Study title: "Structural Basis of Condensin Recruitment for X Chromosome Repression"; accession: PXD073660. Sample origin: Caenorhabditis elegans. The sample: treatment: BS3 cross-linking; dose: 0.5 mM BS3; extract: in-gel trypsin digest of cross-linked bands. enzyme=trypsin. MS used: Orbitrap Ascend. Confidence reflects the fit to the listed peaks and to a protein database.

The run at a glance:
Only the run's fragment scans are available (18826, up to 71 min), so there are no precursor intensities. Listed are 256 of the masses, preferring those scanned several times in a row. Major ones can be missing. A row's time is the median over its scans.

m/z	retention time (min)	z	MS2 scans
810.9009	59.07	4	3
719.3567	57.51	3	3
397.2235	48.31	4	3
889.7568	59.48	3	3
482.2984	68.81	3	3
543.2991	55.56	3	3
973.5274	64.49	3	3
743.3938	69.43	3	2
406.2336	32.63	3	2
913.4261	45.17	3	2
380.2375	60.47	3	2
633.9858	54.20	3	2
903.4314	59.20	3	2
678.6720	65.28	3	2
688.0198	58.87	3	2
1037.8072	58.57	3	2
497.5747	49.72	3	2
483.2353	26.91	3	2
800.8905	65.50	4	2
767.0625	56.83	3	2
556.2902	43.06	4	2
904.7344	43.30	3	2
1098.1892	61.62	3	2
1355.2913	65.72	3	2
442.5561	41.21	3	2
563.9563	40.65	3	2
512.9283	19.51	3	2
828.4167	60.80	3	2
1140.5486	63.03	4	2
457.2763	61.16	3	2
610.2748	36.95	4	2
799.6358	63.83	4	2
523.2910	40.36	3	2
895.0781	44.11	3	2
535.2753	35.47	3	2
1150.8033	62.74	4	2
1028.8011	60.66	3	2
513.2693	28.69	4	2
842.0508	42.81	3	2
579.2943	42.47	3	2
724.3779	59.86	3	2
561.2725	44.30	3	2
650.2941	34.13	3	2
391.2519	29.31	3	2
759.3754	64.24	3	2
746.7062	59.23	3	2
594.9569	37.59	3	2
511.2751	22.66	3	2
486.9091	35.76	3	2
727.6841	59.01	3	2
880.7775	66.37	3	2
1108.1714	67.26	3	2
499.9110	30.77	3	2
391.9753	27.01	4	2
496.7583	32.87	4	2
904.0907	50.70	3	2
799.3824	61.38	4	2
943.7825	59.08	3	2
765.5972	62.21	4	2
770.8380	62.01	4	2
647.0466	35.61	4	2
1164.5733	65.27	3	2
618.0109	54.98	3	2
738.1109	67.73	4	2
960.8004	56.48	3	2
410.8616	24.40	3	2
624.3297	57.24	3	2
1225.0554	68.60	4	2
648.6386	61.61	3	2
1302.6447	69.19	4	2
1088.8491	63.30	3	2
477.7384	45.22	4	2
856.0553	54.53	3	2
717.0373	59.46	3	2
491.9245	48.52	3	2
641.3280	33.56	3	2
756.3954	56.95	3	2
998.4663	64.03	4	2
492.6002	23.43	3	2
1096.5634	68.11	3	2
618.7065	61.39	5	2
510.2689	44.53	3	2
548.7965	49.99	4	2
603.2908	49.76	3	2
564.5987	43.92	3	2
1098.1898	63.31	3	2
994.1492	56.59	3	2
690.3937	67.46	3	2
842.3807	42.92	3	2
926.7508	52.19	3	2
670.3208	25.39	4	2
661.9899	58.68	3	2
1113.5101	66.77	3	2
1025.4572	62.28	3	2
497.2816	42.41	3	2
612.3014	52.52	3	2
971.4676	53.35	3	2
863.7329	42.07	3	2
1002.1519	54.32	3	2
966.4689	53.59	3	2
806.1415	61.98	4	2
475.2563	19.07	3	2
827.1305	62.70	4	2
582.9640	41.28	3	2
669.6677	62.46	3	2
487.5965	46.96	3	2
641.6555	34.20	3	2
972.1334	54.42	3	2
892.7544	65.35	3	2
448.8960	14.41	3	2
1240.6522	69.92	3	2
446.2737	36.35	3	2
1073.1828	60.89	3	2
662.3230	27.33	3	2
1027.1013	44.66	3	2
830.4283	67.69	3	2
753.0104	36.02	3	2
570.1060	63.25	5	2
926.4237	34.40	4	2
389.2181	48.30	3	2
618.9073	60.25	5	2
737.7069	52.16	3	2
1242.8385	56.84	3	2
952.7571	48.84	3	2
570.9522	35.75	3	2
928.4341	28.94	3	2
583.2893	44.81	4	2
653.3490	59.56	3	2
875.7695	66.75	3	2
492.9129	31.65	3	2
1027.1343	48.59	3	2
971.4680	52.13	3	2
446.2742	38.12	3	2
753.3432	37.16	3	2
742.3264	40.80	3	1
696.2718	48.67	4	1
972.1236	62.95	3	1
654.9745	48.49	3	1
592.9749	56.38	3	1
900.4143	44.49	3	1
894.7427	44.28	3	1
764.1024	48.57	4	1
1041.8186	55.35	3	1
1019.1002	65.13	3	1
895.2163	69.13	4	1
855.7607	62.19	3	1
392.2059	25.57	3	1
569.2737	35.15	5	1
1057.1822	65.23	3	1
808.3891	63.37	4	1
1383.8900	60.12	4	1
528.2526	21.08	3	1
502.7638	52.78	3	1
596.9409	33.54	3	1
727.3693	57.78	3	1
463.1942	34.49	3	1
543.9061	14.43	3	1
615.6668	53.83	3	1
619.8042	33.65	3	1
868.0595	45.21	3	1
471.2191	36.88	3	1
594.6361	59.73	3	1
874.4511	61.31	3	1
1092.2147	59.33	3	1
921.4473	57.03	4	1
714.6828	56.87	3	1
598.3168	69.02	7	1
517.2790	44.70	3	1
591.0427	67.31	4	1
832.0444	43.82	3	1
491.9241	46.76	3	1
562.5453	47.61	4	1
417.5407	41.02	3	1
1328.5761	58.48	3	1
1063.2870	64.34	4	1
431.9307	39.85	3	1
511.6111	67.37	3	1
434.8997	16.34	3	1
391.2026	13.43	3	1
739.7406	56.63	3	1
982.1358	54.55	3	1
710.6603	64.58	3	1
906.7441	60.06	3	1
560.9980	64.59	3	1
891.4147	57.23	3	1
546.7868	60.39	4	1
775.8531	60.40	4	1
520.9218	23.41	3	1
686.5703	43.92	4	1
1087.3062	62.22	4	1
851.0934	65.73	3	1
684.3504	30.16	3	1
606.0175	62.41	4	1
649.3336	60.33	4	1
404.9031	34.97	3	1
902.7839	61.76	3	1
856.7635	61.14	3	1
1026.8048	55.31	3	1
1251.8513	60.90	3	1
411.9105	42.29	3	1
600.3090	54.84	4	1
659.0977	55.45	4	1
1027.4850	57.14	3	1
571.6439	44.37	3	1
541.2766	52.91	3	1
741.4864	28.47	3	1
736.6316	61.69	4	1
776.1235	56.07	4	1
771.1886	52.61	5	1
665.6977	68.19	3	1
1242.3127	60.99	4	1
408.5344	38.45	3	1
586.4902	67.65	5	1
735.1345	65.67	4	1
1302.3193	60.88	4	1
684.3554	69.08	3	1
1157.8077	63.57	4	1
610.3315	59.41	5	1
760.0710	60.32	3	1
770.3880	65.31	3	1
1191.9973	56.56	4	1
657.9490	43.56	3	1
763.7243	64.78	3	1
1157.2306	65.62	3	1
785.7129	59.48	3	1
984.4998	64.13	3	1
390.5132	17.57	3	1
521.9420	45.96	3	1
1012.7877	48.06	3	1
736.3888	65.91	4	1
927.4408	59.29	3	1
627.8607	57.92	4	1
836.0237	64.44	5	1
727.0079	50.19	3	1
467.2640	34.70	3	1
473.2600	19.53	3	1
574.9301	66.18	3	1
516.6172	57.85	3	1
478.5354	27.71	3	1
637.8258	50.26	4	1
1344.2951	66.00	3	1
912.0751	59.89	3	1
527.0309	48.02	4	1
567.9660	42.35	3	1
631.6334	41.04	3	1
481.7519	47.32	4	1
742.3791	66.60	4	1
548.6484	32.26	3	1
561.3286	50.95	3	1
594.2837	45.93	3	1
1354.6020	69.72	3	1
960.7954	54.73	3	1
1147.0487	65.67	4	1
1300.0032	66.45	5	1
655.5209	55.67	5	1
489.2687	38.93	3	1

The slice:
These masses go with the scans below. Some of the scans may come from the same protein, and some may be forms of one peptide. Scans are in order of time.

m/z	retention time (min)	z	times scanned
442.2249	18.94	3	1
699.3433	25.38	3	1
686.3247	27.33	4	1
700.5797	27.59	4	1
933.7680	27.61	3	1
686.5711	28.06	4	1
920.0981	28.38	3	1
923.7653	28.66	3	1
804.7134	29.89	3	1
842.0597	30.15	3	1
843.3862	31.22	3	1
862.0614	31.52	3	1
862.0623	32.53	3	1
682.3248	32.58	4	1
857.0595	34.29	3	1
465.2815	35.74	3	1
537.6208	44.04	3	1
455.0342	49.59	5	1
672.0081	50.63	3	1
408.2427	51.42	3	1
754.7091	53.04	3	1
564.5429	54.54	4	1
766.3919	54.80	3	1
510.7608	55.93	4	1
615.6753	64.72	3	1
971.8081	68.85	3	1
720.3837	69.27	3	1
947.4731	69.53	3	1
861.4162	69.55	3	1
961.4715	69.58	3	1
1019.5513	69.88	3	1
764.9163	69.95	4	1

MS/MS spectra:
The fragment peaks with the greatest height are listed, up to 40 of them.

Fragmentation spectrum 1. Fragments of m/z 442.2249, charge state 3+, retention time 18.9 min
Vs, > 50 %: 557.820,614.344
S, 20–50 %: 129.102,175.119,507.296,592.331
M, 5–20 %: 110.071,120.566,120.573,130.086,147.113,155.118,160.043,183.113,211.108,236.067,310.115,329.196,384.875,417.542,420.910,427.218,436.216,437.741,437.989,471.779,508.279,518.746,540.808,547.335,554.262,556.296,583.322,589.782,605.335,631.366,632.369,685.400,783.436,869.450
First choice: DH[+57.0215]EVNIRDAAK
Estimated confidence: unlikely, 20%
Other possibilities: [+57.0215]-DHEVNIRDAAK [unlikely, 15%]; D[+57.0215]HEVNIRDAAK [unlikely, 5%]; something unlisted [possible, 60%]
Localization is not certain.
From: Condensin complex subunit capg-1 (capg-1, G5EFJ4), if the peptide is right
Matched peaks for the first candidate:
110.071,imm(H)
129.102,y(1)-18
130.086,y(1)-17
147.113,y(1)
310.115,b(2)
508.279,y(9)^2+
518.746,b(8)^2+
554.262,b(9)^2+
589.782,b(10)^2+

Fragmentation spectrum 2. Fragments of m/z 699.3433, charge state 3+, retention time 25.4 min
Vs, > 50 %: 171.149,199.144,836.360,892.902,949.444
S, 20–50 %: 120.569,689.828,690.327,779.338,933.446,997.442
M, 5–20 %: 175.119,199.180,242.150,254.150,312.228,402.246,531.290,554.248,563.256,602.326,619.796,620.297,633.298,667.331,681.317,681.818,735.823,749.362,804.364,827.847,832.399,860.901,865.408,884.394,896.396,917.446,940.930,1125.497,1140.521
First choice: VVILNSNSESTTGEENKM[+15.9949]K
Estimated confidence: probable, 90%
Other possibilities: -
From: Condensin complex subunit capg-1 (capg-1, G5EFJ4)
Matched peaks:
171.149,a(2)
199.144,b(2)
312.228,b(3)
633.298,y(17)^3+
735.823,y(13)^2+
779.338,y(14)^2+
804.364,y(15)-64^2+
827.847,y(15)-17^2+
836.360,y(15)^2+
860.901,y(16)-64^2+
884.394,y(16)-17^2+
892.902,y(16)^2+
917.446,y(17)-64^2+
940.930,y(17)-17^2+
949.444,y(17)^2+
1140.521,y(10)

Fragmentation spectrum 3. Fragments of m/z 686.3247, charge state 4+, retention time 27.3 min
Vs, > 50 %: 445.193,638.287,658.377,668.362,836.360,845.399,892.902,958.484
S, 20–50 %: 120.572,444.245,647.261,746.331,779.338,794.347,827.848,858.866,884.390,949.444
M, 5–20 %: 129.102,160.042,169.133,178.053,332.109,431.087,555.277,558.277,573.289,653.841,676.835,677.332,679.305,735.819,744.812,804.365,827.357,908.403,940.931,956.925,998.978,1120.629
Relative to scan 2, this peptide measures about 646.26 Da heavier. Shared peaks include that scan's y(13)^2+, y(14)^2+, y(15)^2+, y(16)^2+ and y(17)^2+. Moved by the same mass: that scan's b(2) to 845.399 (b(8) here), b(3) to 958.484 (b(9) here).
First choice: SKDSNDVVILNSNSESTTGEENKM[+15.9949]K
Estimated confidence: probable, 90%
Other possibilities: -
From: Condensin complex subunit capg-1 (capg-1, G5EFJ4)
Matched peaks:
129.102,y(1)-18
647.261,b(6)
735.819,y(13)^2+
746.331,b(7)
779.338,y(14)^2+
804.365,y(15)-64^2+
827.357,y(15)-18^2+
827.848,y(15)-17^2+
836.360,y(15)^2+
845.399,b(8)
884.390,y(16)-17^2+
892.902,y(16)^2+
940.931,y(17)-17^2+
949.444,y(17)^2+
958.484,b(9)
998.978,y(18)^2+

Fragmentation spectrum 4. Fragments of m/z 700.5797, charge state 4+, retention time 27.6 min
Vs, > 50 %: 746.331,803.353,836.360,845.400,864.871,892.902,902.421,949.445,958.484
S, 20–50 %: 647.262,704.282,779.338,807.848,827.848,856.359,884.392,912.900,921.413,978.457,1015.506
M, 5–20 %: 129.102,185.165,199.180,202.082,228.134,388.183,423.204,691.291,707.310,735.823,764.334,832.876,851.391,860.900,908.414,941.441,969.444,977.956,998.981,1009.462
First choice: SKDSNDVVILNSNSESTTGEENK[+57.0215]M[+15.9949]K
Estimated confidence: unlikely, 20%
Other possibilities: SKDSNDVVILNSNSESTTGEE[+57.0215]NKM[+15.9949]K [unlikely, 10%]; SKDSNDVVILNSNSESTTGE[+57.0215]ENKM[+15.9949]K [unlikely, 10%]; something unlisted [possible, 60%]
Localization is not certain.
From: Condensin complex subunit capg-1 (capg-1, G5EFJ4), if the peptide is right
Matched peaks for the first candidate:
129.102,y(1)-18
202.082,int SN
228.134,int LN
423.204,b(8)^2+
647.262,b(6)
707.310,y(12)^2+
746.331,b(7)
764.334,y(13)^2+
807.848,y(14)^2+
832.876,y(15)-64^2+
845.400,b(8)
851.391,y(6)
856.359,y(15)-17^2+
864.871,y(15)^2+
908.414,y(7)
912.900,y(16)-17^2+
921.413,y(16)^2+
958.484,b(9)
969.444,y(17)-17^2+
977.956,y(17)^2+
978.457,y(17)^2+ M+1
1009.462,y(8)

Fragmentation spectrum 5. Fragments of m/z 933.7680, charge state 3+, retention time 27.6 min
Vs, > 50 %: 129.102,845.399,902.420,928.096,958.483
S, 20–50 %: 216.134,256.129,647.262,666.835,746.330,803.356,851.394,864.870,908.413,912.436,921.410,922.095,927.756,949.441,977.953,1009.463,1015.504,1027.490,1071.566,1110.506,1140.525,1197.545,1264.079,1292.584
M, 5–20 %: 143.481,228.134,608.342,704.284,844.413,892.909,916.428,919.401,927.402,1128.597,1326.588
First choice: SKDSNDVVILNSNSESTTGEENK[+57.0215]M[+15.9949]K
Estimated confidence: possible, 40%
Other possibilities: SKDSNDVVILNSNSESTTGE[+57.0215]ENKM[+15.9949]K [unlikely, 15%]; SKDSNDVVILNSNSESTTGEE[+57.0215]NKM[+15.9949]K [unlikely, 15%]; something unlisted [unlikely, 30%]
Localization is not certain.
From: Condensin complex subunit capg-1 (capg-1, G5EFJ4), if the peptide is right
Matched peaks for the first candidate:
129.102,y(1)-18
216.134,b(2)
228.134,int LN
647.262,b(6)
746.330,b(7)
844.413,y(7)-64
845.399,b(8)
851.394,y(6)
864.870,y(15)^2+
908.413,y(7)
912.436,p-64^3+
921.410,y(16)^2+
928.096,p-17^3+
958.483,b(9)
977.953,y(17)^2+
1009.463,y(8)
1027.490,y(18)^2+
1071.566,b(10)
1110.506,y(9)
1197.545,y(10)
1292.584,y(23)^2+
1326.588,y(11)

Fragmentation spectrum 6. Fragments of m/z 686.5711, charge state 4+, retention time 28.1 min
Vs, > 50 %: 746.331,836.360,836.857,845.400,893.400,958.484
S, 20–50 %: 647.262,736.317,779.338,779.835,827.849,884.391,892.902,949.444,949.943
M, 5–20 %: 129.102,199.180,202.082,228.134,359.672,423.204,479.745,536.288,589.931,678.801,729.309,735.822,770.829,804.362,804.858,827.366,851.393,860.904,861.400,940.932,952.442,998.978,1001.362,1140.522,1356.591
First choice: SKDSNDVVILNSNSESTTGEENKM[+15.9949]K as its M+1 isotope
Estimated confidence: likely, 65%
Other possibilities: SKDSNDVVILNSN[+0.9840]SESTTGEENKM[+15.9949]K [unlikely, 15%]; SKDSNDVVILN[+0.9840]SNSESTTGEENKM[+15.9949]K [unlikely, 10%]
From: Condensin complex subunit capg-1 (capg-1, G5EFJ4)
Matched peaks for the first candidate:
129.102,y(1)-18
202.082,int SN
228.134,int LN
423.204,b(8)^2+
479.745,b(9)^2+
536.288,y(4)
647.262,b(6)
678.801,y(12)^2+
729.309,b(7)-17
735.822,y(13)^2+
736.317,y(13)^2+ M+1
746.331,b(7)
770.829,y(14)-17^2+
779.338,y(14)^2+
779.835,y(14)^2+ M+1
804.362,y(15)-64^2+
804.858,y(15)-64^2+ M+1
827.849,y(15)-17^2+
836.360,y(15)^2+
836.857,y(15)^2+ M+1
845.400,b(8)
851.393,y(7)
860.904,y(16)-64^2+
861.400,y(16)-64^2+ M+1
884.391,y(16)-17^2+
892.902,y(16)^2+
893.400,y(16)^2+ M+1
940.932,y(17)-17^2+
949.444,y(17)^2+
949.943,y(17)^2+ M+1
952.442,y(8)
958.484,b(9)
998.978,y(18)^2+
1140.522,y(10)
1356.591,y(12)

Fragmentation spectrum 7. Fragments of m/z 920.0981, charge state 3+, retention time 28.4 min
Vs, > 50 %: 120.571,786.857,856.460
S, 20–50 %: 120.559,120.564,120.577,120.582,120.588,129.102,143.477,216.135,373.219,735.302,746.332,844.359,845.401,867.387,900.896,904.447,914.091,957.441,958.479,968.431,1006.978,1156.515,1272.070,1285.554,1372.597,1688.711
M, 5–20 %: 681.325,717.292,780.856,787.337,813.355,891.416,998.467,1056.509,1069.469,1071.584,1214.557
Against scan 3, the neutral mass is about 16.00 Da heavier. The peaks in common include scan 3's b(7), b(8) and b(9). Moved by the same mass, divided by the ion's charge: that scan's y(14)^2+ to 787.337, y(15)^2+ to 844.359, y(16)^2+ to 900.896, y(17)^2+ to 957.441, y(18)^2+ to 1006.978.
First choice: SKDSNDVVILNSNSESTTGEENKM[+31.9898]K
Estimated confidence: probable, 85%
Other possibilities: something unlisted [unlikely, 15%]
From: Condensin complex subunit capg-1 (capg-1, G5EFJ4)
Matched peaks:
129.102,y(1)-18
216.135,b(2)
681.325,y(5)
735.302,y(13)-17^2+
746.332,b(7)
787.337,y(14)^2+
844.359,y(15)^2+
845.401,b(8)
867.387,y(7)
900.896,y(16)^2+
914.091,p-18^3+
957.441,y(17)^2+
958.479,b(9)
968.431,y(8)
998.467,y(18)-17^2+
1006.978,y(18)^2+
1056.509,y(19)^2+
1069.469,y(9)
1071.584,b(10)
1156.515,y(10)
1214.557,y(22)^2+
1272.070,y(23)^2+
1285.554,y(11)
1372.597,y(12)

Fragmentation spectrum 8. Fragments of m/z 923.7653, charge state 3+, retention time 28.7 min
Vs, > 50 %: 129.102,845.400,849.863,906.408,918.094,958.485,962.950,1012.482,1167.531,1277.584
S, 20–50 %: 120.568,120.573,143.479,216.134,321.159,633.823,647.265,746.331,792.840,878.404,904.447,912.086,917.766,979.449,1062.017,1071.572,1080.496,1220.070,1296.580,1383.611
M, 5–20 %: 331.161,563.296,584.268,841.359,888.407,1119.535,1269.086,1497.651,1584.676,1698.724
First choice: none found

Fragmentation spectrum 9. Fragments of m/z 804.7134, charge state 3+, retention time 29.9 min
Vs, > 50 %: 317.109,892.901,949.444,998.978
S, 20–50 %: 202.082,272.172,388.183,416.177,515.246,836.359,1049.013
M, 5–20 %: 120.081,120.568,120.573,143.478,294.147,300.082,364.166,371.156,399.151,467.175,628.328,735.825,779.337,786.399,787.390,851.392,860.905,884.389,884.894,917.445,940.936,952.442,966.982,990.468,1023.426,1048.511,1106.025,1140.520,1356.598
Compared with scan 2, this peptide measures about 316.11 Da heavier. Recurring here: that scan's y(10), y(13)^2+, y(14)^2+, y(15)^2+, y(16)^2+ and y(17)^2+. Moved by the same mass: scan 2's b(2) to 515.246 (b(5) here), b(3) to 628.328 (b(6) here).
First choice: SNDVVILNSNSESTTGEENKM[+15.9949]K
Estimated confidence: confident, 99%
Other possibilities: -
From: Condensin complex subunit capg-1 (capg-1, G5EFJ4)
Matched peaks:
202.082,b(2)
294.147,y(2)
300.082,b(3)-17
317.109,b(3)
388.183,a(4)
399.151,b(4)-17
416.177,b(4)
515.246,b(5)
628.328,b(6)
735.825,y(13)^2+
779.337,y(14)^2+
787.390,y(7)-64
836.359,y(15)^2+
851.392,y(7)
860.905,y(16)-64^2+
884.389,y(16)-17^2+
884.894,y(16)-17^2+ M+1
892.901,y(16)^2+
917.445,y(17)-64^2+
940.936,y(17)-17^2+
949.444,y(17)^2+
952.442,y(8)
966.982,y(18)-64^2+
990.468,y(18)-17^2+
998.978,y(18)^2+
1048.511,y(19)^2+
1049.013,y(19)^2+ M+1
1106.025,y(20)^2+
1140.520,y(10)
1356.598,y(12)

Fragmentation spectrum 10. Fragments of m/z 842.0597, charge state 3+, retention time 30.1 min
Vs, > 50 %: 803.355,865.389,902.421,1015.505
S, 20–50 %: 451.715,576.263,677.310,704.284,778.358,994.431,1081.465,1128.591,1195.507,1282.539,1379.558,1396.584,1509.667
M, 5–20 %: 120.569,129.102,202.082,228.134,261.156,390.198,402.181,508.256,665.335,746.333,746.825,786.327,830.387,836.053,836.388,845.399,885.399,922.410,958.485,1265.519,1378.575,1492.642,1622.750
First choice: SK[+57.0215]DSNDVVILNSNSESTTGEENK
Estimated confidence: unlikely, 30%
Other possibilities: [+57.0215]-SKDSNDVVILNSNSESTTGEENK [unlikely, 15%]; SKDSND[+57.0215]VVILNSNSESTTGEENK [unlikely, 15%]; SKD[+57.0215]SNDVVILNSNSESTTGEENK [unlikely, 15%]; something unlisted [unlikely, 25%]
Localization is not certain.
From: Condensin complex subunit capg-1 (capg-1, G5EFJ4), if the peptide is right
Matched peaks for the first candidate:
129.102,y(1)-18
202.082,int SN
228.134,int LN
261.156,y(2)
390.198,y(3)
402.181,b(7)^2+
451.715,b(8)^2+
508.256,b(9)^2+
576.263,y(5)
665.335,b(12)^2+
677.310,y(6)
704.284,b(6)
746.333,y(14)-18^2+
746.825,y(14)-17^2+
778.358,y(7)
786.327,b(7)-17
803.355,b(7)
830.387,b(15)^2+
836.053,p-18^3+
836.388,p-17^3+
865.389,y(8)
885.399,b(8)-17
902.421,b(8)
994.431,y(9)
1015.505,b(9)
1081.465,y(10)
1128.591,b(10)
1195.507,y(11)
1265.519,y(12)-17
1282.539,y(12)
1378.575,y(13)-18
1379.558,y(13)-17
1396.584,y(13)
1492.642,y(14)-17
1509.667,y(14)
1622.750,y(15)

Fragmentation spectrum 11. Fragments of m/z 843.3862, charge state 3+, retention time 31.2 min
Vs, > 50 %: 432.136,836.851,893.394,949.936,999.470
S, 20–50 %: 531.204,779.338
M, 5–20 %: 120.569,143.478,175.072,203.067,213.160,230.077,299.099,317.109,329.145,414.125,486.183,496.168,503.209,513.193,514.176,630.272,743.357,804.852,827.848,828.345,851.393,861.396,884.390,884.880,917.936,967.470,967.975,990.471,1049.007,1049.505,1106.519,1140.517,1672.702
Relative to scan 9, the neutral mass is about 116.02 Da heavier. The peaks in common include scan 9's y(7), y(10) and y(14)^2+. Moved by the same mass, divided by the ion's charge: scan 9's y(19)^2+ to 1106.519 (y(20)^2+ here).
First choice: DSNDVVILN[+0.9840]SNSESTTGEENKM[+15.9949]K
Estimated confidence: probable, 85%
Other possibilities: something unlisted [unlikely, 15%]
From: Condensin complex subunit capg-1 (capg-1, G5EFJ4)
Matched peaks:
175.072,a(2)
203.067,b(2)
213.160,int VI
230.077,int ND
299.099,b(3)-18
317.109,b(3)
329.145,int NDV
414.125,b(4)-18
432.136,b(4)
503.209,a(5)
513.193,b(5)-18
514.176,b(5)-17
531.204,b(5)
630.272,b(6)
743.357,b(7)
779.338,y(14)^2+
804.852,y(15)-64^2+
827.848,y(15)-18^2+
828.345,y(15)-17^2+
836.851,y(15)^2+
851.393,y(7)
861.396,y(16)-64^2+
884.390,y(16)-18^2+
884.880,y(16)-17^2+
893.394,y(16)^2+
917.936,y(17)-64^2+
949.936,y(17)^2+
967.470,y(18)-64^2+
967.975,y(18)-64^2+ M+1
990.471,y(18)-18^2+
999.470,y(18)^2+
1049.007,y(19)^2+
1049.505,y(19)^2+ M+1
1106.519,y(20)^2+
1140.517,y(10)
1672.702,y(15)

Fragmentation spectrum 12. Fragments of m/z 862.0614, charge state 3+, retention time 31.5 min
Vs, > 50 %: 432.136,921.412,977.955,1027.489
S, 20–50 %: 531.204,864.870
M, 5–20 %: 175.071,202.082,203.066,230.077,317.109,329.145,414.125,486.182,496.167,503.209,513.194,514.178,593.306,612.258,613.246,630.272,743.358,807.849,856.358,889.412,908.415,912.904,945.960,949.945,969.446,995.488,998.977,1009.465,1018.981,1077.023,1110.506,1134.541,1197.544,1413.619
First choice: unknown

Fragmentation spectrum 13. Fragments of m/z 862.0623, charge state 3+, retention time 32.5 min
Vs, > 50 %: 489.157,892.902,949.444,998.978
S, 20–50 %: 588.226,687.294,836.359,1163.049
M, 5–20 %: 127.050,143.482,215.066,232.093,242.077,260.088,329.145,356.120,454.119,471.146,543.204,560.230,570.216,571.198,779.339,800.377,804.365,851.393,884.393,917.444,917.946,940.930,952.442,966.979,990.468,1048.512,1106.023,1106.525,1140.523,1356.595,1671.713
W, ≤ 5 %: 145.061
First choice: D[+57.0215]SNDVVILNSNSESTTGEENKM[+15.9949]K
Estimated confidence: possible, 40%
Other possibilities: [+57.0215]-DSNDVVILNSNSESTTGEENKM[+15.9949]K [unlikely, 30%]; something unlisted [unlikely, 30%]
Localization is not certain.
From: Condensin complex subunit capg-1 (capg-1, G5EFJ4), if the peptide is right
Matched peaks for the first candidate:
145.061,a(1)
232.093,a(2)
242.077,b(2)-18
260.088,b(2)
329.145,int NDV
356.120,b(3)-18
471.146,b(4)-18
489.157,b(4)
560.230,a(5)
570.216,b(5)-18
571.198,b(5)-17
588.226,b(5)
687.294,b(6)
779.339,y(14)^2+
800.377,b(7)
804.365,y(15)-64^2+
836.359,y(15)^2+
851.393,y(7)
884.393,y(16)-17^2+
892.902,y(16)^2+
917.444,y(17)-64^2+
917.946,y(17)-64^2+ M+1
940.930,y(17)-17^2+
949.444,y(17)^2+
952.442,y(8)
966.979,y(18)-64^2+
990.468,y(18)-17^2+
998.978,y(18)^2+
1048.512,y(19)^2+
1106.023,y(20)^2+
1106.525,y(20)^2+ M+1
1140.523,y(10)
1163.049,y(21)^2+
1356.595,y(12)
1671.713,y(15)

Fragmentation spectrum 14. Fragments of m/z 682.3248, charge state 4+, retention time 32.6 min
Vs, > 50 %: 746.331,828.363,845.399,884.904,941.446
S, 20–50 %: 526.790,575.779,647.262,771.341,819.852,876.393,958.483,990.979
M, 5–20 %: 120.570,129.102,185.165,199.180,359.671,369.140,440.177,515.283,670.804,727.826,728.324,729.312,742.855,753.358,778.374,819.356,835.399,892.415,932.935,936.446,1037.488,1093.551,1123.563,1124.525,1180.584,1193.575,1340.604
Against scan 3, this peptide measures about 16.00 Da lighter. The peaks in common include scan 3's b(6), b(7), b(8) and b(9). Moved by the same mass, divided by the ion's charge: scan 3's y(13)^2+ to 727.826, y(14)^2+ to 771.341, y(15)^2+ to 828.363, y(16)^2+ to 884.904, y(17)^2+ to 941.446.
First choice: SKDSNDVVILNSNSESTTGEENKMK
Estimated confidence: confident, 99%
Other possibilities: -
From: Condensin complex subunit capg-1 (capg-1, G5EFJ4)
Matched peaks:
129.102,y(1)-18
647.262,b(6)
670.804,y(12)^2+
727.826,y(13)^2+
728.324,b(7)-18
729.312,b(7)-17
746.331,b(7)
771.341,y(14)^2+
778.374,y(6)
819.356,y(15)-18^2+
819.852,y(15)-17^2+
828.363,y(15)^2+
835.399,y(7)
845.399,b(8)
876.393,y(16)-17^2+
884.904,y(16)^2+
932.935,y(17)-17^2+
936.446,y(8)
941.446,y(17)^2+
958.483,b(9)
990.979,y(18)^2+
1037.488,y(9)
1124.525,y(10)
1340.604,y(12)

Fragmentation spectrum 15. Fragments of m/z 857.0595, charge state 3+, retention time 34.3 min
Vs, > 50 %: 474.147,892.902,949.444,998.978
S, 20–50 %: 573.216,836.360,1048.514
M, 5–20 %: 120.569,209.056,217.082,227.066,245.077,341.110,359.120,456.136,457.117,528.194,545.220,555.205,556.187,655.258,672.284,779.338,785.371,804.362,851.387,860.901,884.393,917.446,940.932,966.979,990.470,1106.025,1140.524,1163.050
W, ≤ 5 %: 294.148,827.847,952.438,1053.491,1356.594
Relative to scan 11, this peptide measures about 41.02 Da heavier. Shared peaks include that scan's y(7), y(10) and y(14)^2+.
First choice: [+42.0106]-DSNDVVILNSNSESTTGEENKM[+15.9949]K
Estimated confidence: possible, 60%
Other possibilities: something unlisted [possible, 40%]
From: Condensin complex subunit capg-1 (capg-1, G5EFJ4), if the peptide is right
Matched peaks:
217.082,a(2)
227.066,b(2)-18
245.077,b(2)
294.148,y(2)
341.110,b(3)-18
359.120,b(3)
456.136,b(4)-18
457.117,b(4)-17
474.147,b(4)
545.220,a(5)
555.205,b(5)-18
556.187,b(5)-17
573.216,b(5)
655.258,b(6)-17
672.284,b(6)
779.338,y(14)^2+
785.371,b(7)
804.362,y(15)-64^2+
827.847,y(15)-17^2+
836.360,y(15)^2+
851.387,y(7)
860.901,y(16)-64^2+
884.393,y(16)-17^2+
892.902,y(16)^2+
917.446,y(17)-64^2+
940.932,y(17)-17^2+
949.444,y(17)^2+
952.438,y(8)
966.979,y(18)-64^2+
990.470,y(18)-17^2+
998.978,y(18)^2+
1048.514,y(19)^2+
1053.491,y(9)
1106.025,y(20)^2+
1140.524,y(10)
1163.050,y(21)^2+
1356.594,y(12)

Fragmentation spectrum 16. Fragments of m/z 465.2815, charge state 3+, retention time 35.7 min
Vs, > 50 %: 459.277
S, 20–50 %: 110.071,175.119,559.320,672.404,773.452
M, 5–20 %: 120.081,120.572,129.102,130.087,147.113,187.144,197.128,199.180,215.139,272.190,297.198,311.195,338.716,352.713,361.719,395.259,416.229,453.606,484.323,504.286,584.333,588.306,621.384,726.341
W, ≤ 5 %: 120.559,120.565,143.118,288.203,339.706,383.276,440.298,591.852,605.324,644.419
First choice: RLITHTLD[+57.0215]VIR
Estimated confidence: probable, 90%
Other possibilities: -
From: Condensin complex subunit capg-1 (capg-1, G5EFJ4)
Matched peaks:
110.071,imm(H)
175.119,y(1)
187.144,int IT-28
197.128,int IT-18
215.139,int IT
288.203,y(2)
311.195,b(5)^2+
352.713,b(6)-18^2+
361.719,b(6)^2+
383.276,b(3)
459.277,p-18^3+
484.323,b(4)
504.286,b(8)^2+
559.320,y(4)
621.384,b(5)
672.404,y(5)
773.452,y(6)

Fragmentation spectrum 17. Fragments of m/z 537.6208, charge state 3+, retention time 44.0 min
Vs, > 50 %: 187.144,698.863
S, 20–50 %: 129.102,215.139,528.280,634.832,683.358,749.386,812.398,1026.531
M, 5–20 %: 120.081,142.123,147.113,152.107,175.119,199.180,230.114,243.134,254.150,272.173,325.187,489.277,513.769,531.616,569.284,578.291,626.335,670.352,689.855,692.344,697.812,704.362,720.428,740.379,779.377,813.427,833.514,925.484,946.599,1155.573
First choice: LTGALETLEGHSNLR
Estimated confidence: confident, 99%
Other possibilities: -
From: Condensin complex subunit capg-1 (capg-1, G5EFJ4)
Matched peaks:
175.119,y(1)
187.144,a(2)
215.139,b(2)
230.114,int TGA
243.134,int LE
254.150,b(3)-18
325.187,b(4)-18
489.277,y(4)
513.769,y(9)^2+
531.616,p-18^3+
569.284,y(10)-18^2+
578.291,y(10)^2+
626.335,y(5)
634.832,y(11)^2+
670.352,y(12)^2+
683.358,y(6)
689.855,y(13)-18^2+
698.863,y(13)^2+
740.379,y(14)-18^2+
749.386,y(14)^2+
812.398,y(7)
925.484,y(8)
1026.531,y(9)
1155.573,y(10)

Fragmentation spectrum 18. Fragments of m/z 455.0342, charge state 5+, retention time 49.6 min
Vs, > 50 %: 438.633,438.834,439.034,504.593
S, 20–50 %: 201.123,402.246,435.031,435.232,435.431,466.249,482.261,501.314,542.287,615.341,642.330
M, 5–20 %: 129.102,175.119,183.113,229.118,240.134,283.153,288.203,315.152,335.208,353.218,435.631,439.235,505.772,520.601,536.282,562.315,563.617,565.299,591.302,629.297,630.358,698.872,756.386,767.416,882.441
First choice: EKIEM[+15.9949]LDLC[+57.0215]LKDHEVNIR
Estimated confidence: confident, 99%
Other possibilities: -
From: Condensin complex subunit capg-1 (capg-1, G5EFJ4)
Matched peaks:
175.119,y(1)
201.123,int LD-28
229.118,int LD
240.134,b(2)-18
288.203,y(2)
315.152,b(5)-18^2+
353.218,b(3)-18
402.246,y(3)
466.249,y(11)^3+
482.261,b(4)-18
501.314,y(4)
504.593,y(12)^3+
505.772,y(8)^2+
542.287,y(13)^3+
562.315,y(9)^2+
591.302,y(14)^3+
629.297,b(5)-18
630.358,y(5)
642.330,y(10)^2+
698.872,y(11)^2+
756.386,y(12)^2+
767.416,y(6)
882.441,y(7)

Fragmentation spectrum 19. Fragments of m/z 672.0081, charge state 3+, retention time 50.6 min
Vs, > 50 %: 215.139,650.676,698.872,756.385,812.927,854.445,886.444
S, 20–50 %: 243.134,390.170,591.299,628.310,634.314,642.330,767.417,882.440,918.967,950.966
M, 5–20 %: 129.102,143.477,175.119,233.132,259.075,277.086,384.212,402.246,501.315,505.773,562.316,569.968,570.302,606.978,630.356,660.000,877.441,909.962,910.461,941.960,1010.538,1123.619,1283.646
Against scan 18, the neutral mass is about 257.13 Da lighter. Shared peaks include that scan's y(6), y(7), y(8)^2+, y(9)^2+, y(10)^2+, y(11)^2+, y(12)^2+ and y(14)^3+.
First choice: IEM[+15.9949]LDLC[+57.0215]LKDHEVNIR
Estimated confidence: confident, 99%
Other possibilities: -
From: Condensin complex subunit capg-1 (capg-1, G5EFJ4)
Matched peaks:
175.119,y(1)
215.139,a(2)
243.134,b(2)
259.075,int EM[+15.9949]-18
277.086,int EM[+15.9949]
384.212,y(6)^2+
390.170,b(3)
402.246,y(3)
501.315,y(4)
505.773,y(8)^2+
562.316,y(9)^2+
591.299,y(14)^3+
630.356,y(5)
634.314,y(15)^3+
642.330,y(10)^2+
650.676,p-64^3+
698.872,y(11)^2+
756.385,y(12)^2+
767.417,y(6)
812.927,y(13)^2+
854.445,y(14)-64^2+
877.441,y(14)-18^2+
882.440,y(7)
886.444,y(14)^2+
918.967,y(15)-64^2+
941.960,y(15)-18^2+
950.966,y(15)^2+
1010.538,y(8)
1123.619,y(9)
1283.646,y(10)

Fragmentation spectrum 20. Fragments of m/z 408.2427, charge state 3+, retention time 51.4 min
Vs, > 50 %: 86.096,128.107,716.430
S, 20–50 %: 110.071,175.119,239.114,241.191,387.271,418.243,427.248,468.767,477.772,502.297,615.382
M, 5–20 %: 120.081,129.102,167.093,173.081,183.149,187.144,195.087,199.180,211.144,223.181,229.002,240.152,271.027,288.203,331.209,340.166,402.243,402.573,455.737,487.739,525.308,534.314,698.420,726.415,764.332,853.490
First choice: [+42.0106]-LITHTLDVIR
Estimated confidence: probable, 85%
Other possibilities: something unlisted [unlikely, 15%]
From: Condensin complex subunit capg-1 (capg-1, G5EFJ4)
Matched peaks:
86.096,imm(L/I)
110.071,imm(H)
128.107,a(1)
175.119,y(1)
239.114,int TH
241.191,a(2)
288.203,y(2)
387.271,y(3)
402.243,p-18^3+
418.243,y(7)-18^2+
427.248,y(7)^2+
468.767,y(8)-18^2+
477.772,y(8)^2+
502.297,y(4)
525.308,y(9)-18^2+
534.314,y(9)^2+
615.382,y(5)
698.420,y(6)-18
716.430,y(6)
853.490,y(7)

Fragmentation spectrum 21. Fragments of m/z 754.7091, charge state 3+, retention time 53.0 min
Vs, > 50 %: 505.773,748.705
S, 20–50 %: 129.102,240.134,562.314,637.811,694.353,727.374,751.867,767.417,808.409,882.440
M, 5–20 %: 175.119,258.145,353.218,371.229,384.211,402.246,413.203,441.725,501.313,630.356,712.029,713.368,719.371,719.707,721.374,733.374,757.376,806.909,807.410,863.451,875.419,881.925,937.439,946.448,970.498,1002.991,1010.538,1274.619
Compared with scan 18, the neutral mass is about 9.03 Da lighter. The peaks in common include that scan's y(1), y(3), y(4), y(5), y(6), y(7), y(8)^2+ and y(9)^2+. Moved by the same mass, divided by the ion's charge: scan 18's y(10)^2+ to 637.811, y(11)^2+ to 694.353, y(12)^2+ to 751.867.
First choice: EKIEM[+15.9949]LDLC[+47.9847]LKDHEVNIR
Estimated confidence: probable, 90%
Other possibilities: -
From: Condensin complex subunit capg-1 (capg-1, G5EFJ4)
Matched peaks:
175.119,y(1)
240.134,b(2)-18
258.145,b(2)
353.218,b(3)-18
371.229,b(3)
384.211,y(6)^2+
402.246,y(3)
441.725,y(7)^2+
501.313,y(4)
505.773,y(8)^2+
562.314,y(9)^2+
630.356,y(5)
637.811,y(10)^2+
694.353,y(11)^2+
733.374,p-64^3+
748.705,p-18^3+
751.867,y(12)^2+
767.417,y(6)
808.409,y(13)^2+
875.419,b(7)
881.925,y(14)^2+
882.440,y(7)
937.439,y(15)-18^2+
946.448,y(15)^2+
970.498,b(8)-18
1002.991,y(16)^2+
1010.538,y(8)
1274.619,y(10)

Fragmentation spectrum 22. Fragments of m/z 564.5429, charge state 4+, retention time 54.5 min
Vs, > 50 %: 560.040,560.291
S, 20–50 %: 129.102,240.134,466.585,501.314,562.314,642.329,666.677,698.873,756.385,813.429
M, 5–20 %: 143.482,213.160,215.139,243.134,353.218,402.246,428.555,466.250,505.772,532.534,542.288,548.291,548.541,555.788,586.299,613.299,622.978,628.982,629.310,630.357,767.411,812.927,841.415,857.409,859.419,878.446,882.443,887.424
Compared with scan 18, the neutral mass is about 15.99 Da lighter. Shared peaks include that scan's y(7), y(8)^2+, y(9)^2+, y(10)^2+, y(11)^2+, y(11)^3+, y(12)^2+ and y(13)^3+.
First choice: EKIEMLDLC[+57.0215]LKDHEVNIR
Estimated confidence: confident, 99%
Other possibilities: -
From: Condensin complex subunit capg-1 (capg-1, G5EFJ4)
Matched peaks:
215.139,int IE-28
240.134,b(2)-18
243.134,int IE
353.218,b(3)-18
402.246,y(3)
428.555,y(10)^3+
466.250,y(11)^3+
466.585,y(11)^3+ M+1
501.314,y(4)
505.772,y(8)^2+
542.288,y(13)^3+
560.040,p-18^4+
560.291,p-17^4+
562.314,y(9)^2+
613.299,b(5)-18
628.982,y(15)^3+
630.357,y(5)
642.329,y(10)^2+
666.677,y(16)^3+
698.873,y(11)^2+
756.385,y(12)^2+
767.411,y(6)
812.927,y(13)^2+
813.429,y(13)^2+ M+1
841.415,b(7)-18
859.419,b(7)
878.446,y(14)^2+
882.443,y(7)

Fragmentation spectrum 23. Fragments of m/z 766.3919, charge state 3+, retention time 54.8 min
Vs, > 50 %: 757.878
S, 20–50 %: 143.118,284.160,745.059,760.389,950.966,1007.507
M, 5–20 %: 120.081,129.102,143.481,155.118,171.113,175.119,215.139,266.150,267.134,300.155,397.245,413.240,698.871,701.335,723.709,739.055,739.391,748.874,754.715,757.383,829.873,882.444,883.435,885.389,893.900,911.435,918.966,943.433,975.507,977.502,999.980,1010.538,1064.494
First choice: [+26.0157]-EKIEM[+15.9949]LDLC[+57.0215]LKDHEVNIR
Estimated confidence: possible, 40%
Other possibilities: something unlisted [possible, 60%]
From: Condensin complex subunit capg-1 (capg-1, G5EFJ4), if the peptide is right
Matched peaks:
175.119,y(1)
266.150,b(2)-18
267.134,b(2)-17
284.160,b(2)
397.245,b(3)
698.871,y(11)^2+
745.059,p-64^3+
760.389,p-18^3+
882.444,y(7)
918.966,y(15)-64^2+
950.966,y(15)^2+
975.507,y(16)-64^2+
1007.507,y(16)^2+
1010.538,y(8)

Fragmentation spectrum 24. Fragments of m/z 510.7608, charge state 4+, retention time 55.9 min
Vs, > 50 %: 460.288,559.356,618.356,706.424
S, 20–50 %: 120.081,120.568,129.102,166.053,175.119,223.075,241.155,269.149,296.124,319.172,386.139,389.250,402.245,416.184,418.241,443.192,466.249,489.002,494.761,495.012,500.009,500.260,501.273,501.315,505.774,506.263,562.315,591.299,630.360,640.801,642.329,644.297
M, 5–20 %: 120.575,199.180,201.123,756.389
Compared with scan 19, this peptide measures about 26.01 Da heavier. Shared peaks include that scan's y(3), y(4), y(5), y(8)^2+, y(9)^2+, y(10)^2+, y(12)^2+ and y(14)^3+. Moved by the same mass: that scan's b(2) to 269.149, b(3) to 416.184.
First choice: [+26.0157]-IEM[+15.9949]LDLC[+57.0215]LKDHEVNIR
Estimated confidence: probable, 85%
Other possibilities: something unlisted [unlikely, 15%]
From: Condensin complex subunit capg-1 (capg-1, G5EFJ4)
Matched peaks:
175.119,y(1)
241.155,a(2)
269.149,b(2)
402.245,y(3)
416.184,b(3)
466.249,y(11)^3+
494.761,p-64^4+
495.012,p-64^4+ M+1
501.315,y(4)
505.774,y(8)^2+
506.263,p-18^4+
562.315,y(9)^2+
591.299,y(14)^3+
630.360,y(5)
642.329,y(10)^2+
644.297,b(5)
756.389,y(12)^2+

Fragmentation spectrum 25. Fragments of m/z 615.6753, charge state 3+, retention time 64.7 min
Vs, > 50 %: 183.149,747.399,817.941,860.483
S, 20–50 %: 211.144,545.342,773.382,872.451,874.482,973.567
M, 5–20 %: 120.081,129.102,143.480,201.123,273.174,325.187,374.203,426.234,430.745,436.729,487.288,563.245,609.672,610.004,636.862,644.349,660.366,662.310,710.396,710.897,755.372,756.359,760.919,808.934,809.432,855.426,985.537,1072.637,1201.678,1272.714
First choice: PINTFAEVLISDLREK
Estimated confidence: confident, 99%
Other possibilities: -
From: Condensin complex subunit capg-1 (capg-1, G5EFJ4)
Matched peaks:
120.081,imm(F)
129.102,y(1)-18
183.149,a(2)
201.123,int IS
211.144,b(2)
273.174,y(4)^2+
325.187,b(3)
374.203,y(6)^2+
426.234,b(4)
430.745,y(7)^2+
487.288,y(8)^2+
545.342,y(4)
609.672,p-18^3+
610.004,p-17^3+
636.862,y(11)^2+
660.366,y(5)
710.396,y(12)^2+
710.897,y(12)^2+ M+1
747.399,y(6)
755.372,b(7)-18
756.359,b(7)-17
760.919,y(13)^2+
773.382,b(7)
808.934,y(14)-18^2+
809.432,y(14)-17^2+
817.941,y(14)^2+
855.426,b(8)-17
860.483,y(7)
872.451,b(8)
874.482,y(15)^2+
973.567,y(8)
985.537,b(9)
1072.637,y(9)
1201.678,y(10)
1272.714,y(11)

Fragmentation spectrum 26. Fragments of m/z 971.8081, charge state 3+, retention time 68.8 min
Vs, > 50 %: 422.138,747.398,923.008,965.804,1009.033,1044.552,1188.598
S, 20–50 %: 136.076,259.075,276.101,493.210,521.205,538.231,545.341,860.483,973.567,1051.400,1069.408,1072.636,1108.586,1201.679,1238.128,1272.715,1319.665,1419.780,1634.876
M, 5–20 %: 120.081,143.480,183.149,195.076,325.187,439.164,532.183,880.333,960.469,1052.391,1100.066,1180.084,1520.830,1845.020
Against scan 25, this peptide measures about 1068.40 Da heavier. Shared peaks include scan 25's y(4), y(6), y(7), y(8), y(9), y(10) and y(11).
First choice: QM[+15.9949]YVC[+57.0215]QAD[+57.0215]PINTFAEVLISDLREK
Estimated confidence: probable, 90%
Other possibilities: -
From: Condensin complex subunit capg-1 (capg-1, G5EFJ4)
Matched peaks:
120.081,imm(F)
136.076,imm(Y)
259.075,b(2)-17
276.101,b(2)
325.187,int PIN
422.138,b(3)-17
439.164,b(3)
521.205,b(4)-17
532.183,int C[+57.0215]QAD[+57.0215]
538.231,b(4)
545.341,y(4)
747.398,y(6)
860.483,y(7)
880.333,b(7)-17
923.008,y(16)^2+
965.804,p-18^3+
973.567,y(8)
1009.033,y(17)^2+
1044.552,y(18)^2+
1051.400,b(8)-18
1069.408,b(8)
1072.636,y(9)
1100.066,y(19)-17^2+
1108.586,y(19)^2+
1180.084,y(20)-17^2+
1188.598,y(20)^2+
1201.679,y(10)
1238.128,y(21)^2+
1272.715,y(11)
1319.665,y(22)^2+
1419.780,y(12)
1520.830,y(13)
1634.876,y(14)
1845.020,y(16)

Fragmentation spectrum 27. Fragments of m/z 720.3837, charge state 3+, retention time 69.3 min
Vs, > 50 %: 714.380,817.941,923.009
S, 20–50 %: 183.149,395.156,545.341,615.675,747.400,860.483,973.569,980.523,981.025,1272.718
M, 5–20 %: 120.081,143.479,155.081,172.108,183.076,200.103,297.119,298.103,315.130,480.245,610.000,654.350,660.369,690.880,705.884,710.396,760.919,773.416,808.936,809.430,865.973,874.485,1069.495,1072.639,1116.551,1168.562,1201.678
Against scan 25, the neutral mass is about 314.13 Da heavier. The peaks in common include scan 25's y(8), y(9), y(10), y(11), y(12)^2+, y(13)^2+, y(14)^2+ and y(15)^2+.
First choice: QADPINTFAEVLISDLREK
Estimated confidence: confident, 99%
Other possibilities: -
From: Condensin complex subunit capg-1 (capg-1, G5EFJ4)
Matched peaks:
120.081,imm(F)
172.108,a(2)
183.076,b(2)-17
200.103,b(2)
297.119,b(3)-18
298.103,b(3)-17
315.130,b(3)
395.156,b(4)-17
545.341,y(4)
615.675,y(16)^3+
660.369,y(5)
710.396,y(12)^2+
714.380,p-18^3+
747.400,y(6)
760.919,y(13)^2+
808.936,y(14)-18^2+
809.430,y(14)-17^2+
817.941,y(14)^2+
860.483,y(7)
865.973,y(15)-17^2+
874.485,y(15)^2+
923.009,y(16)^2+
973.569,y(8)
980.523,y(17)^2+
981.025,y(17)^2+ M+1
1069.495,b(10)-18
1072.639,y(9)
1168.562,b(11)-18
1201.678,y(10)
1272.718,y(11)

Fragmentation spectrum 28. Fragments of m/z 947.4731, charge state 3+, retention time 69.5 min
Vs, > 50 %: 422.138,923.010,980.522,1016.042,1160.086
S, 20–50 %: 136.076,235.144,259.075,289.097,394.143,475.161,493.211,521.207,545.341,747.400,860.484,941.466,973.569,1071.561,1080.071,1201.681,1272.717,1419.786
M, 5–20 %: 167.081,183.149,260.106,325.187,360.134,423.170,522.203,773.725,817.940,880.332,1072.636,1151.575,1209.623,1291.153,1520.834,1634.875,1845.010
Relative to scan 26, the neutral mass is about 73.00 Da lighter. Recurring here: scan 26's y(9), y(10), y(11), y(12), y(13), y(14), y(16) and y(16)^2+.
First choice: QMYVC[+57.0215]QADPINTFAEVLISDLREK
Estimated confidence: confident, 99%
Other possibilities: -
From: Condensin complex subunit capg-1 (capg-1, G5EFJ4)
Matched peaks:
136.076,imm(Y)
260.106,b(2)
289.097,int C[+57.0215]Q
325.187,int PIN
360.134,int C[+57.0215]QA
423.170,b(3)
475.161,int C[+57.0215]QAD
545.341,y(4)
747.400,y(6)
817.940,y(14)^2+
860.484,y(7)
923.010,y(16)^2+
941.466,p-18^3+
973.569,y(8)
980.522,y(17)^2+
1016.042,y(18)^2+
1071.561,y(19)-17^2+
1072.636,y(9)
1080.071,y(19)^2+
1151.575,y(20)-17^2+
1160.086,y(20)^2+
1201.681,y(10)
1209.623,y(21)^2+
1272.717,y(11)
1291.153,y(22)^2+
1419.786,y(12)
1520.834,y(13)
1634.875,y(14)
1845.010,y(16)

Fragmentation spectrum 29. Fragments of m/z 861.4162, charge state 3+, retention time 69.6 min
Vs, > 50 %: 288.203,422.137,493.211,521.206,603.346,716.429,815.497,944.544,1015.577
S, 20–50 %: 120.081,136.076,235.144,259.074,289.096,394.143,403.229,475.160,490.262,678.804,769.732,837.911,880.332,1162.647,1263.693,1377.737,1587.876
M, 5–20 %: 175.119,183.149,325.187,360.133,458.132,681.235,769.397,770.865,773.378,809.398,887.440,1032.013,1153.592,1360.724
First choice: [-17.0265]-QM[+15.9949]YVC[+57.0215]QADPINTFAEVLISDLR
Estimated confidence: confident, 99%
Other possibilities: -
From: Condensin complex subunit capg-1 (capg-1, G5EFJ4)
Matched peaks:
120.081,imm(F)
136.076,imm(Y)
175.119,y(1)
259.074,b(2)
288.203,y(2)
289.096,int C[+57.0215]Q
325.187,int PIN
360.133,int C[+57.0215]QA
394.143,a(3)
403.229,y(3)
422.137,b(3)
475.160,int C[+57.0215]QAD
490.262,y(4)
493.211,a(4)
521.206,b(4)
603.346,y(5)
681.235,b(5)
716.429,y(6)
815.497,y(7)
880.332,b(7)
944.544,y(8)
1015.577,y(9)
1162.647,y(10)
1263.693,y(11)
1377.737,y(12)
1587.876,y(14)

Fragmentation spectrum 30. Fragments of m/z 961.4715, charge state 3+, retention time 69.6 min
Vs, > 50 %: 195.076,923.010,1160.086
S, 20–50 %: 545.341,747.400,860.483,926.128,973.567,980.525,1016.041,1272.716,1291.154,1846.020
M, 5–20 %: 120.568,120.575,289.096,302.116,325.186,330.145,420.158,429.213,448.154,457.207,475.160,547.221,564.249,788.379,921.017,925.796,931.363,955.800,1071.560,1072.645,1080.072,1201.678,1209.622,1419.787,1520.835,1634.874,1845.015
Relative to scan 28, this peptide measures about 42.00 Da heavier. The peaks in common include scan 28's y(16), y(16)^2+, y(17)^2+, y(18)^2+, y(19)^2+, y(20)^2+, y(21)^2+ and y(22)^2+.
First choice: [+42.0106]-QMYVC[+57.0215]QADPINTFAEVLISDLREK
Estimated confidence: possible, 60%
Other possibilities: something unlisted [possible, 40%]
From: Condensin complex subunit capg-1 (capg-1, G5EFJ4), if the peptide is right
Matched peaks:
289.096,int C[+57.0215]Q
302.116,b(2)
325.186,int PIN
448.154,b(3)-17
475.160,int C[+57.0215]QAD
545.341,y(4)
547.221,b(4)-17
564.249,b(4)
747.400,y(6)
860.483,y(7)
923.010,y(16)^2+
955.800,p-17^3+
973.567,y(8)
980.525,y(17)^2+
1016.041,y(18)^2+
1071.560,y(19)-17^2+
1072.645,y(9)
1080.072,y(19)^2+
1160.086,y(20)^2+
1201.678,y(10)
1209.622,y(21)^2+
1272.716,y(11)
1291.154,y(22)^2+
1419.787,y(12)
1520.835,y(13)
1634.874,y(14)
1845.015,y(16)
1846.020,y(16) M+1

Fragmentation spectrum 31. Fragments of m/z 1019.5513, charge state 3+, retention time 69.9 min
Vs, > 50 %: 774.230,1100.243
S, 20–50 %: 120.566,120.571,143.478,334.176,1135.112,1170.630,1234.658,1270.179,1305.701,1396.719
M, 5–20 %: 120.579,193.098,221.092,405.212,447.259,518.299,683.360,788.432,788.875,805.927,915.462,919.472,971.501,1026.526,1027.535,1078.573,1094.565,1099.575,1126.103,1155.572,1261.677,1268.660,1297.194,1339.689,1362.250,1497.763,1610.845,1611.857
Against scan 17, this peptide measures about 1445.79 Da heavier. Recurring here: scan 17's y(6), y(9) and y(10).
First choice: GYILAAQALTLLW[+31.9898]LTGALETLEGHSNLR
Estimated confidence: probable, 85%
Other possibilities: something unlisted [unlikely, 15%]
From: Condensin complex subunit capg-1 (capg-1, G5EFJ4)
Matched peaks:
193.098,a(2)
221.092,b(2)
334.176,b(3)
447.259,b(4)
518.299,b(5)
683.360,y(6)
788.432,b(8)
805.927,y(15)^2+
971.501,y(17)^2+
1026.526,y(9)
1027.535,y(9) M+1
1078.573,y(19)^2+
1126.103,y(20)-18^2+
1135.112,y(20)^2+
1155.572,y(10)
1170.630,y(21)^2+
1234.658,y(22)^2+
1261.677,y(23)-17^2+
1268.660,y(11)
1270.179,y(23)^2+
1297.194,y(24)-17^2+
1305.701,y(24)^2+
1339.689,y(12)
1362.250,y(25)^2+
1396.719,y(13)
1497.763,y(14)
1610.845,y(15)
1611.857,y(15) M+1

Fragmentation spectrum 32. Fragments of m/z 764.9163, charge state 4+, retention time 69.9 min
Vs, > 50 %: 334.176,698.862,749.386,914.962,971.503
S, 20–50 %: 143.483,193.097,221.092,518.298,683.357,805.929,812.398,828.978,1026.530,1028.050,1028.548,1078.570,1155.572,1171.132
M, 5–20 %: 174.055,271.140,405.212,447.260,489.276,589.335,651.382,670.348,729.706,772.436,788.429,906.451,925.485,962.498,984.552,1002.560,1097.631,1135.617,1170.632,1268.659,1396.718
The same neutral mass as scan 31, in a different charge state and at about the same time. The peaks in common include scan 31's y(9), y(10), y(11), y(13), y(15)^2+, y(17)^2+, y(19)^2+ and y(21)^2+.
First choice: GYILAAQALTLLW[+31.9898]LTGALETLEGHSNLR
Estimated confidence: probable, 90%
Other possibilities: -
From: Condensin complex subunit capg-1 (capg-1, G5EFJ4)
Matched peaks:
193.097,a(2)
221.092,b(2)
271.140,int AAQ
334.176,b(3)
447.260,b(4)
489.276,y(4)
518.298,b(5)
589.335,b(6)
670.348,y(12)^2+
683.357,y(6)
698.862,y(13)^2+
749.386,y(14)^2+
788.429,b(8)
805.929,y(15)^2+
812.398,y(7)
906.451,y(16)-17^2+
914.962,y(16)^2+
925.485,y(8)
962.498,y(17)-18^2+
971.503,y(17)^2+
984.552,b(10)-18
1002.560,b(10)
1026.530,y(9)
1028.050,y(18)^2+
1028.548,y(18)^2+ M+1
1078.570,y(19)^2+
1097.631,b(11)-18
1155.572,y(10)
1170.632,y(21)^2+
1171.132,y(21)^2+ M+1
1268.659,y(11)
1396.718,y(13)

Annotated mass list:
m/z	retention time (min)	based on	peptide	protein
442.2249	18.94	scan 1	DH[+57.0215]EVNIRDAAK (only a guess)	capg-1, if the peptide is right
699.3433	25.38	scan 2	VVILNSNSESTTGEENKM[+15.9949]K	capg-1
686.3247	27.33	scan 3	SKDSNDVVILNSNSESTTGEENKM[+15.9949]K	capg-1
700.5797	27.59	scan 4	SKDSNDVVILNSNSESTTGEENK[+57.0215]M[+15.9949]K (only a guess)	capg-1, if the peptide is right
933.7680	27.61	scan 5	SKDSNDVVILNSNSESTTGEENK[+57.0215]M[+15.9949]K (only a guess)	capg-1, if the peptide is right
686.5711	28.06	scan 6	SKDSNDVVILNSNSESTTGEENKM[+15.9949]K as its M+1 isotope (modification uncertain)	capg-1
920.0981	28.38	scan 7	SKDSNDVVILNSNSESTTGEENKM[+31.9898]K	capg-1
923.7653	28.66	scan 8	no label	-
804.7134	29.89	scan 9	SNDVVILNSNSESTTGEENKM[+15.9949]K	capg-1
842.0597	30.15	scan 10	SK[+57.0215]DSNDVVILNSNSESTTGEENK (only a guess)	capg-1, if the peptide is right
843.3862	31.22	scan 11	DSNDVVILN[+0.9840]SNSESTTGEENKM[+15.9949]K	capg-1
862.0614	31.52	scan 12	no label	-
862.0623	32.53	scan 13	D[+57.0215]SNDVVILNSNSESTTGEENKM[+15.9949]K (only a guess)	capg-1, if the peptide is right
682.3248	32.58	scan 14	SKDSNDVVILNSNSESTTGEENKMK	capg-1
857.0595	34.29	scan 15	[+42.0106]-DSNDVVILNSNSESTTGEENKM[+15.9949]K (uncertain)	capg-1, if the peptide is right
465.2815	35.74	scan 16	RLITHTLD[+57.0215]VIR	capg-1
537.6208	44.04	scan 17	LTGALETLEGHSNLR	capg-1
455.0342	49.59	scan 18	EKIEM[+15.9949]LDLC[+57.0215]LKDHEVNIR	capg-1
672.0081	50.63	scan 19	IEM[+15.9949]LDLC[+57.0215]LKDHEVNIR	capg-1
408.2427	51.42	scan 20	[+42.0106]-LITHTLDVIR	capg-1
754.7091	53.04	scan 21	EKIEM[+15.9949]LDLC[+47.9847]LKDHEVNIR	capg-1
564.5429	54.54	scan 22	EKIEMLDLC[+57.0215]LKDHEVNIR	capg-1
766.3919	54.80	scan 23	[+26.0157]-EKIEM[+15.9949]LDLC[+57.0215]LKDHEVNIR (only a guess)	capg-1, if the peptide is right
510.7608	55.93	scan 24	[+26.0157]-IEM[+15.9949]LDLC[+57.0215]LKDHEVNIR	capg-1
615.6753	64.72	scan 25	PINTFAEVLISDLREK	capg-1
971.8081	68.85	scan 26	QM[+15.9949]YVC[+57.0215]QAD[+57.0215]PINTFAEVLISDLREK	capg-1
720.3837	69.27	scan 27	QADPINTFAEVLISDLREK	capg-1
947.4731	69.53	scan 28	QMYVC[+57.0215]QADPINTFAEVLISDLREK	capg-1
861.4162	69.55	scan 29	[-17.0265]-QM[+15.9949]YVC[+57.0215]QADPINTFAEVLISDLR	capg-1
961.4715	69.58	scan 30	[+42.0106]-QMYVC[+57.0215]QADPINTFAEVLISDLREK (uncertain)	capg-1, if the peptide is right
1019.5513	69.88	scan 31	GYILAAQALTLLW[+31.9898]LTGALETLEGHSNLR	capg-1
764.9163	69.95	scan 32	GYILAAQALTLLW[+31.9898]LTGALETLEGHSNLR	capg-1

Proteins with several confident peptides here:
- Scans 2, 3, 6, 7, 9, 11, 14, 16, 17, 18, 19, 20, 21, 22, 24, 25, 26, 27, 28, 29, 31 and 32: 14 peptides of Condensin complex subunit capg-1 (capg-1, G5EFJ4). These scans cover residues 339-356 and 380-467 of its 1153 residues. Scans 1, 4, 5, 10, 13, 15, 23 and 30 may belong here too.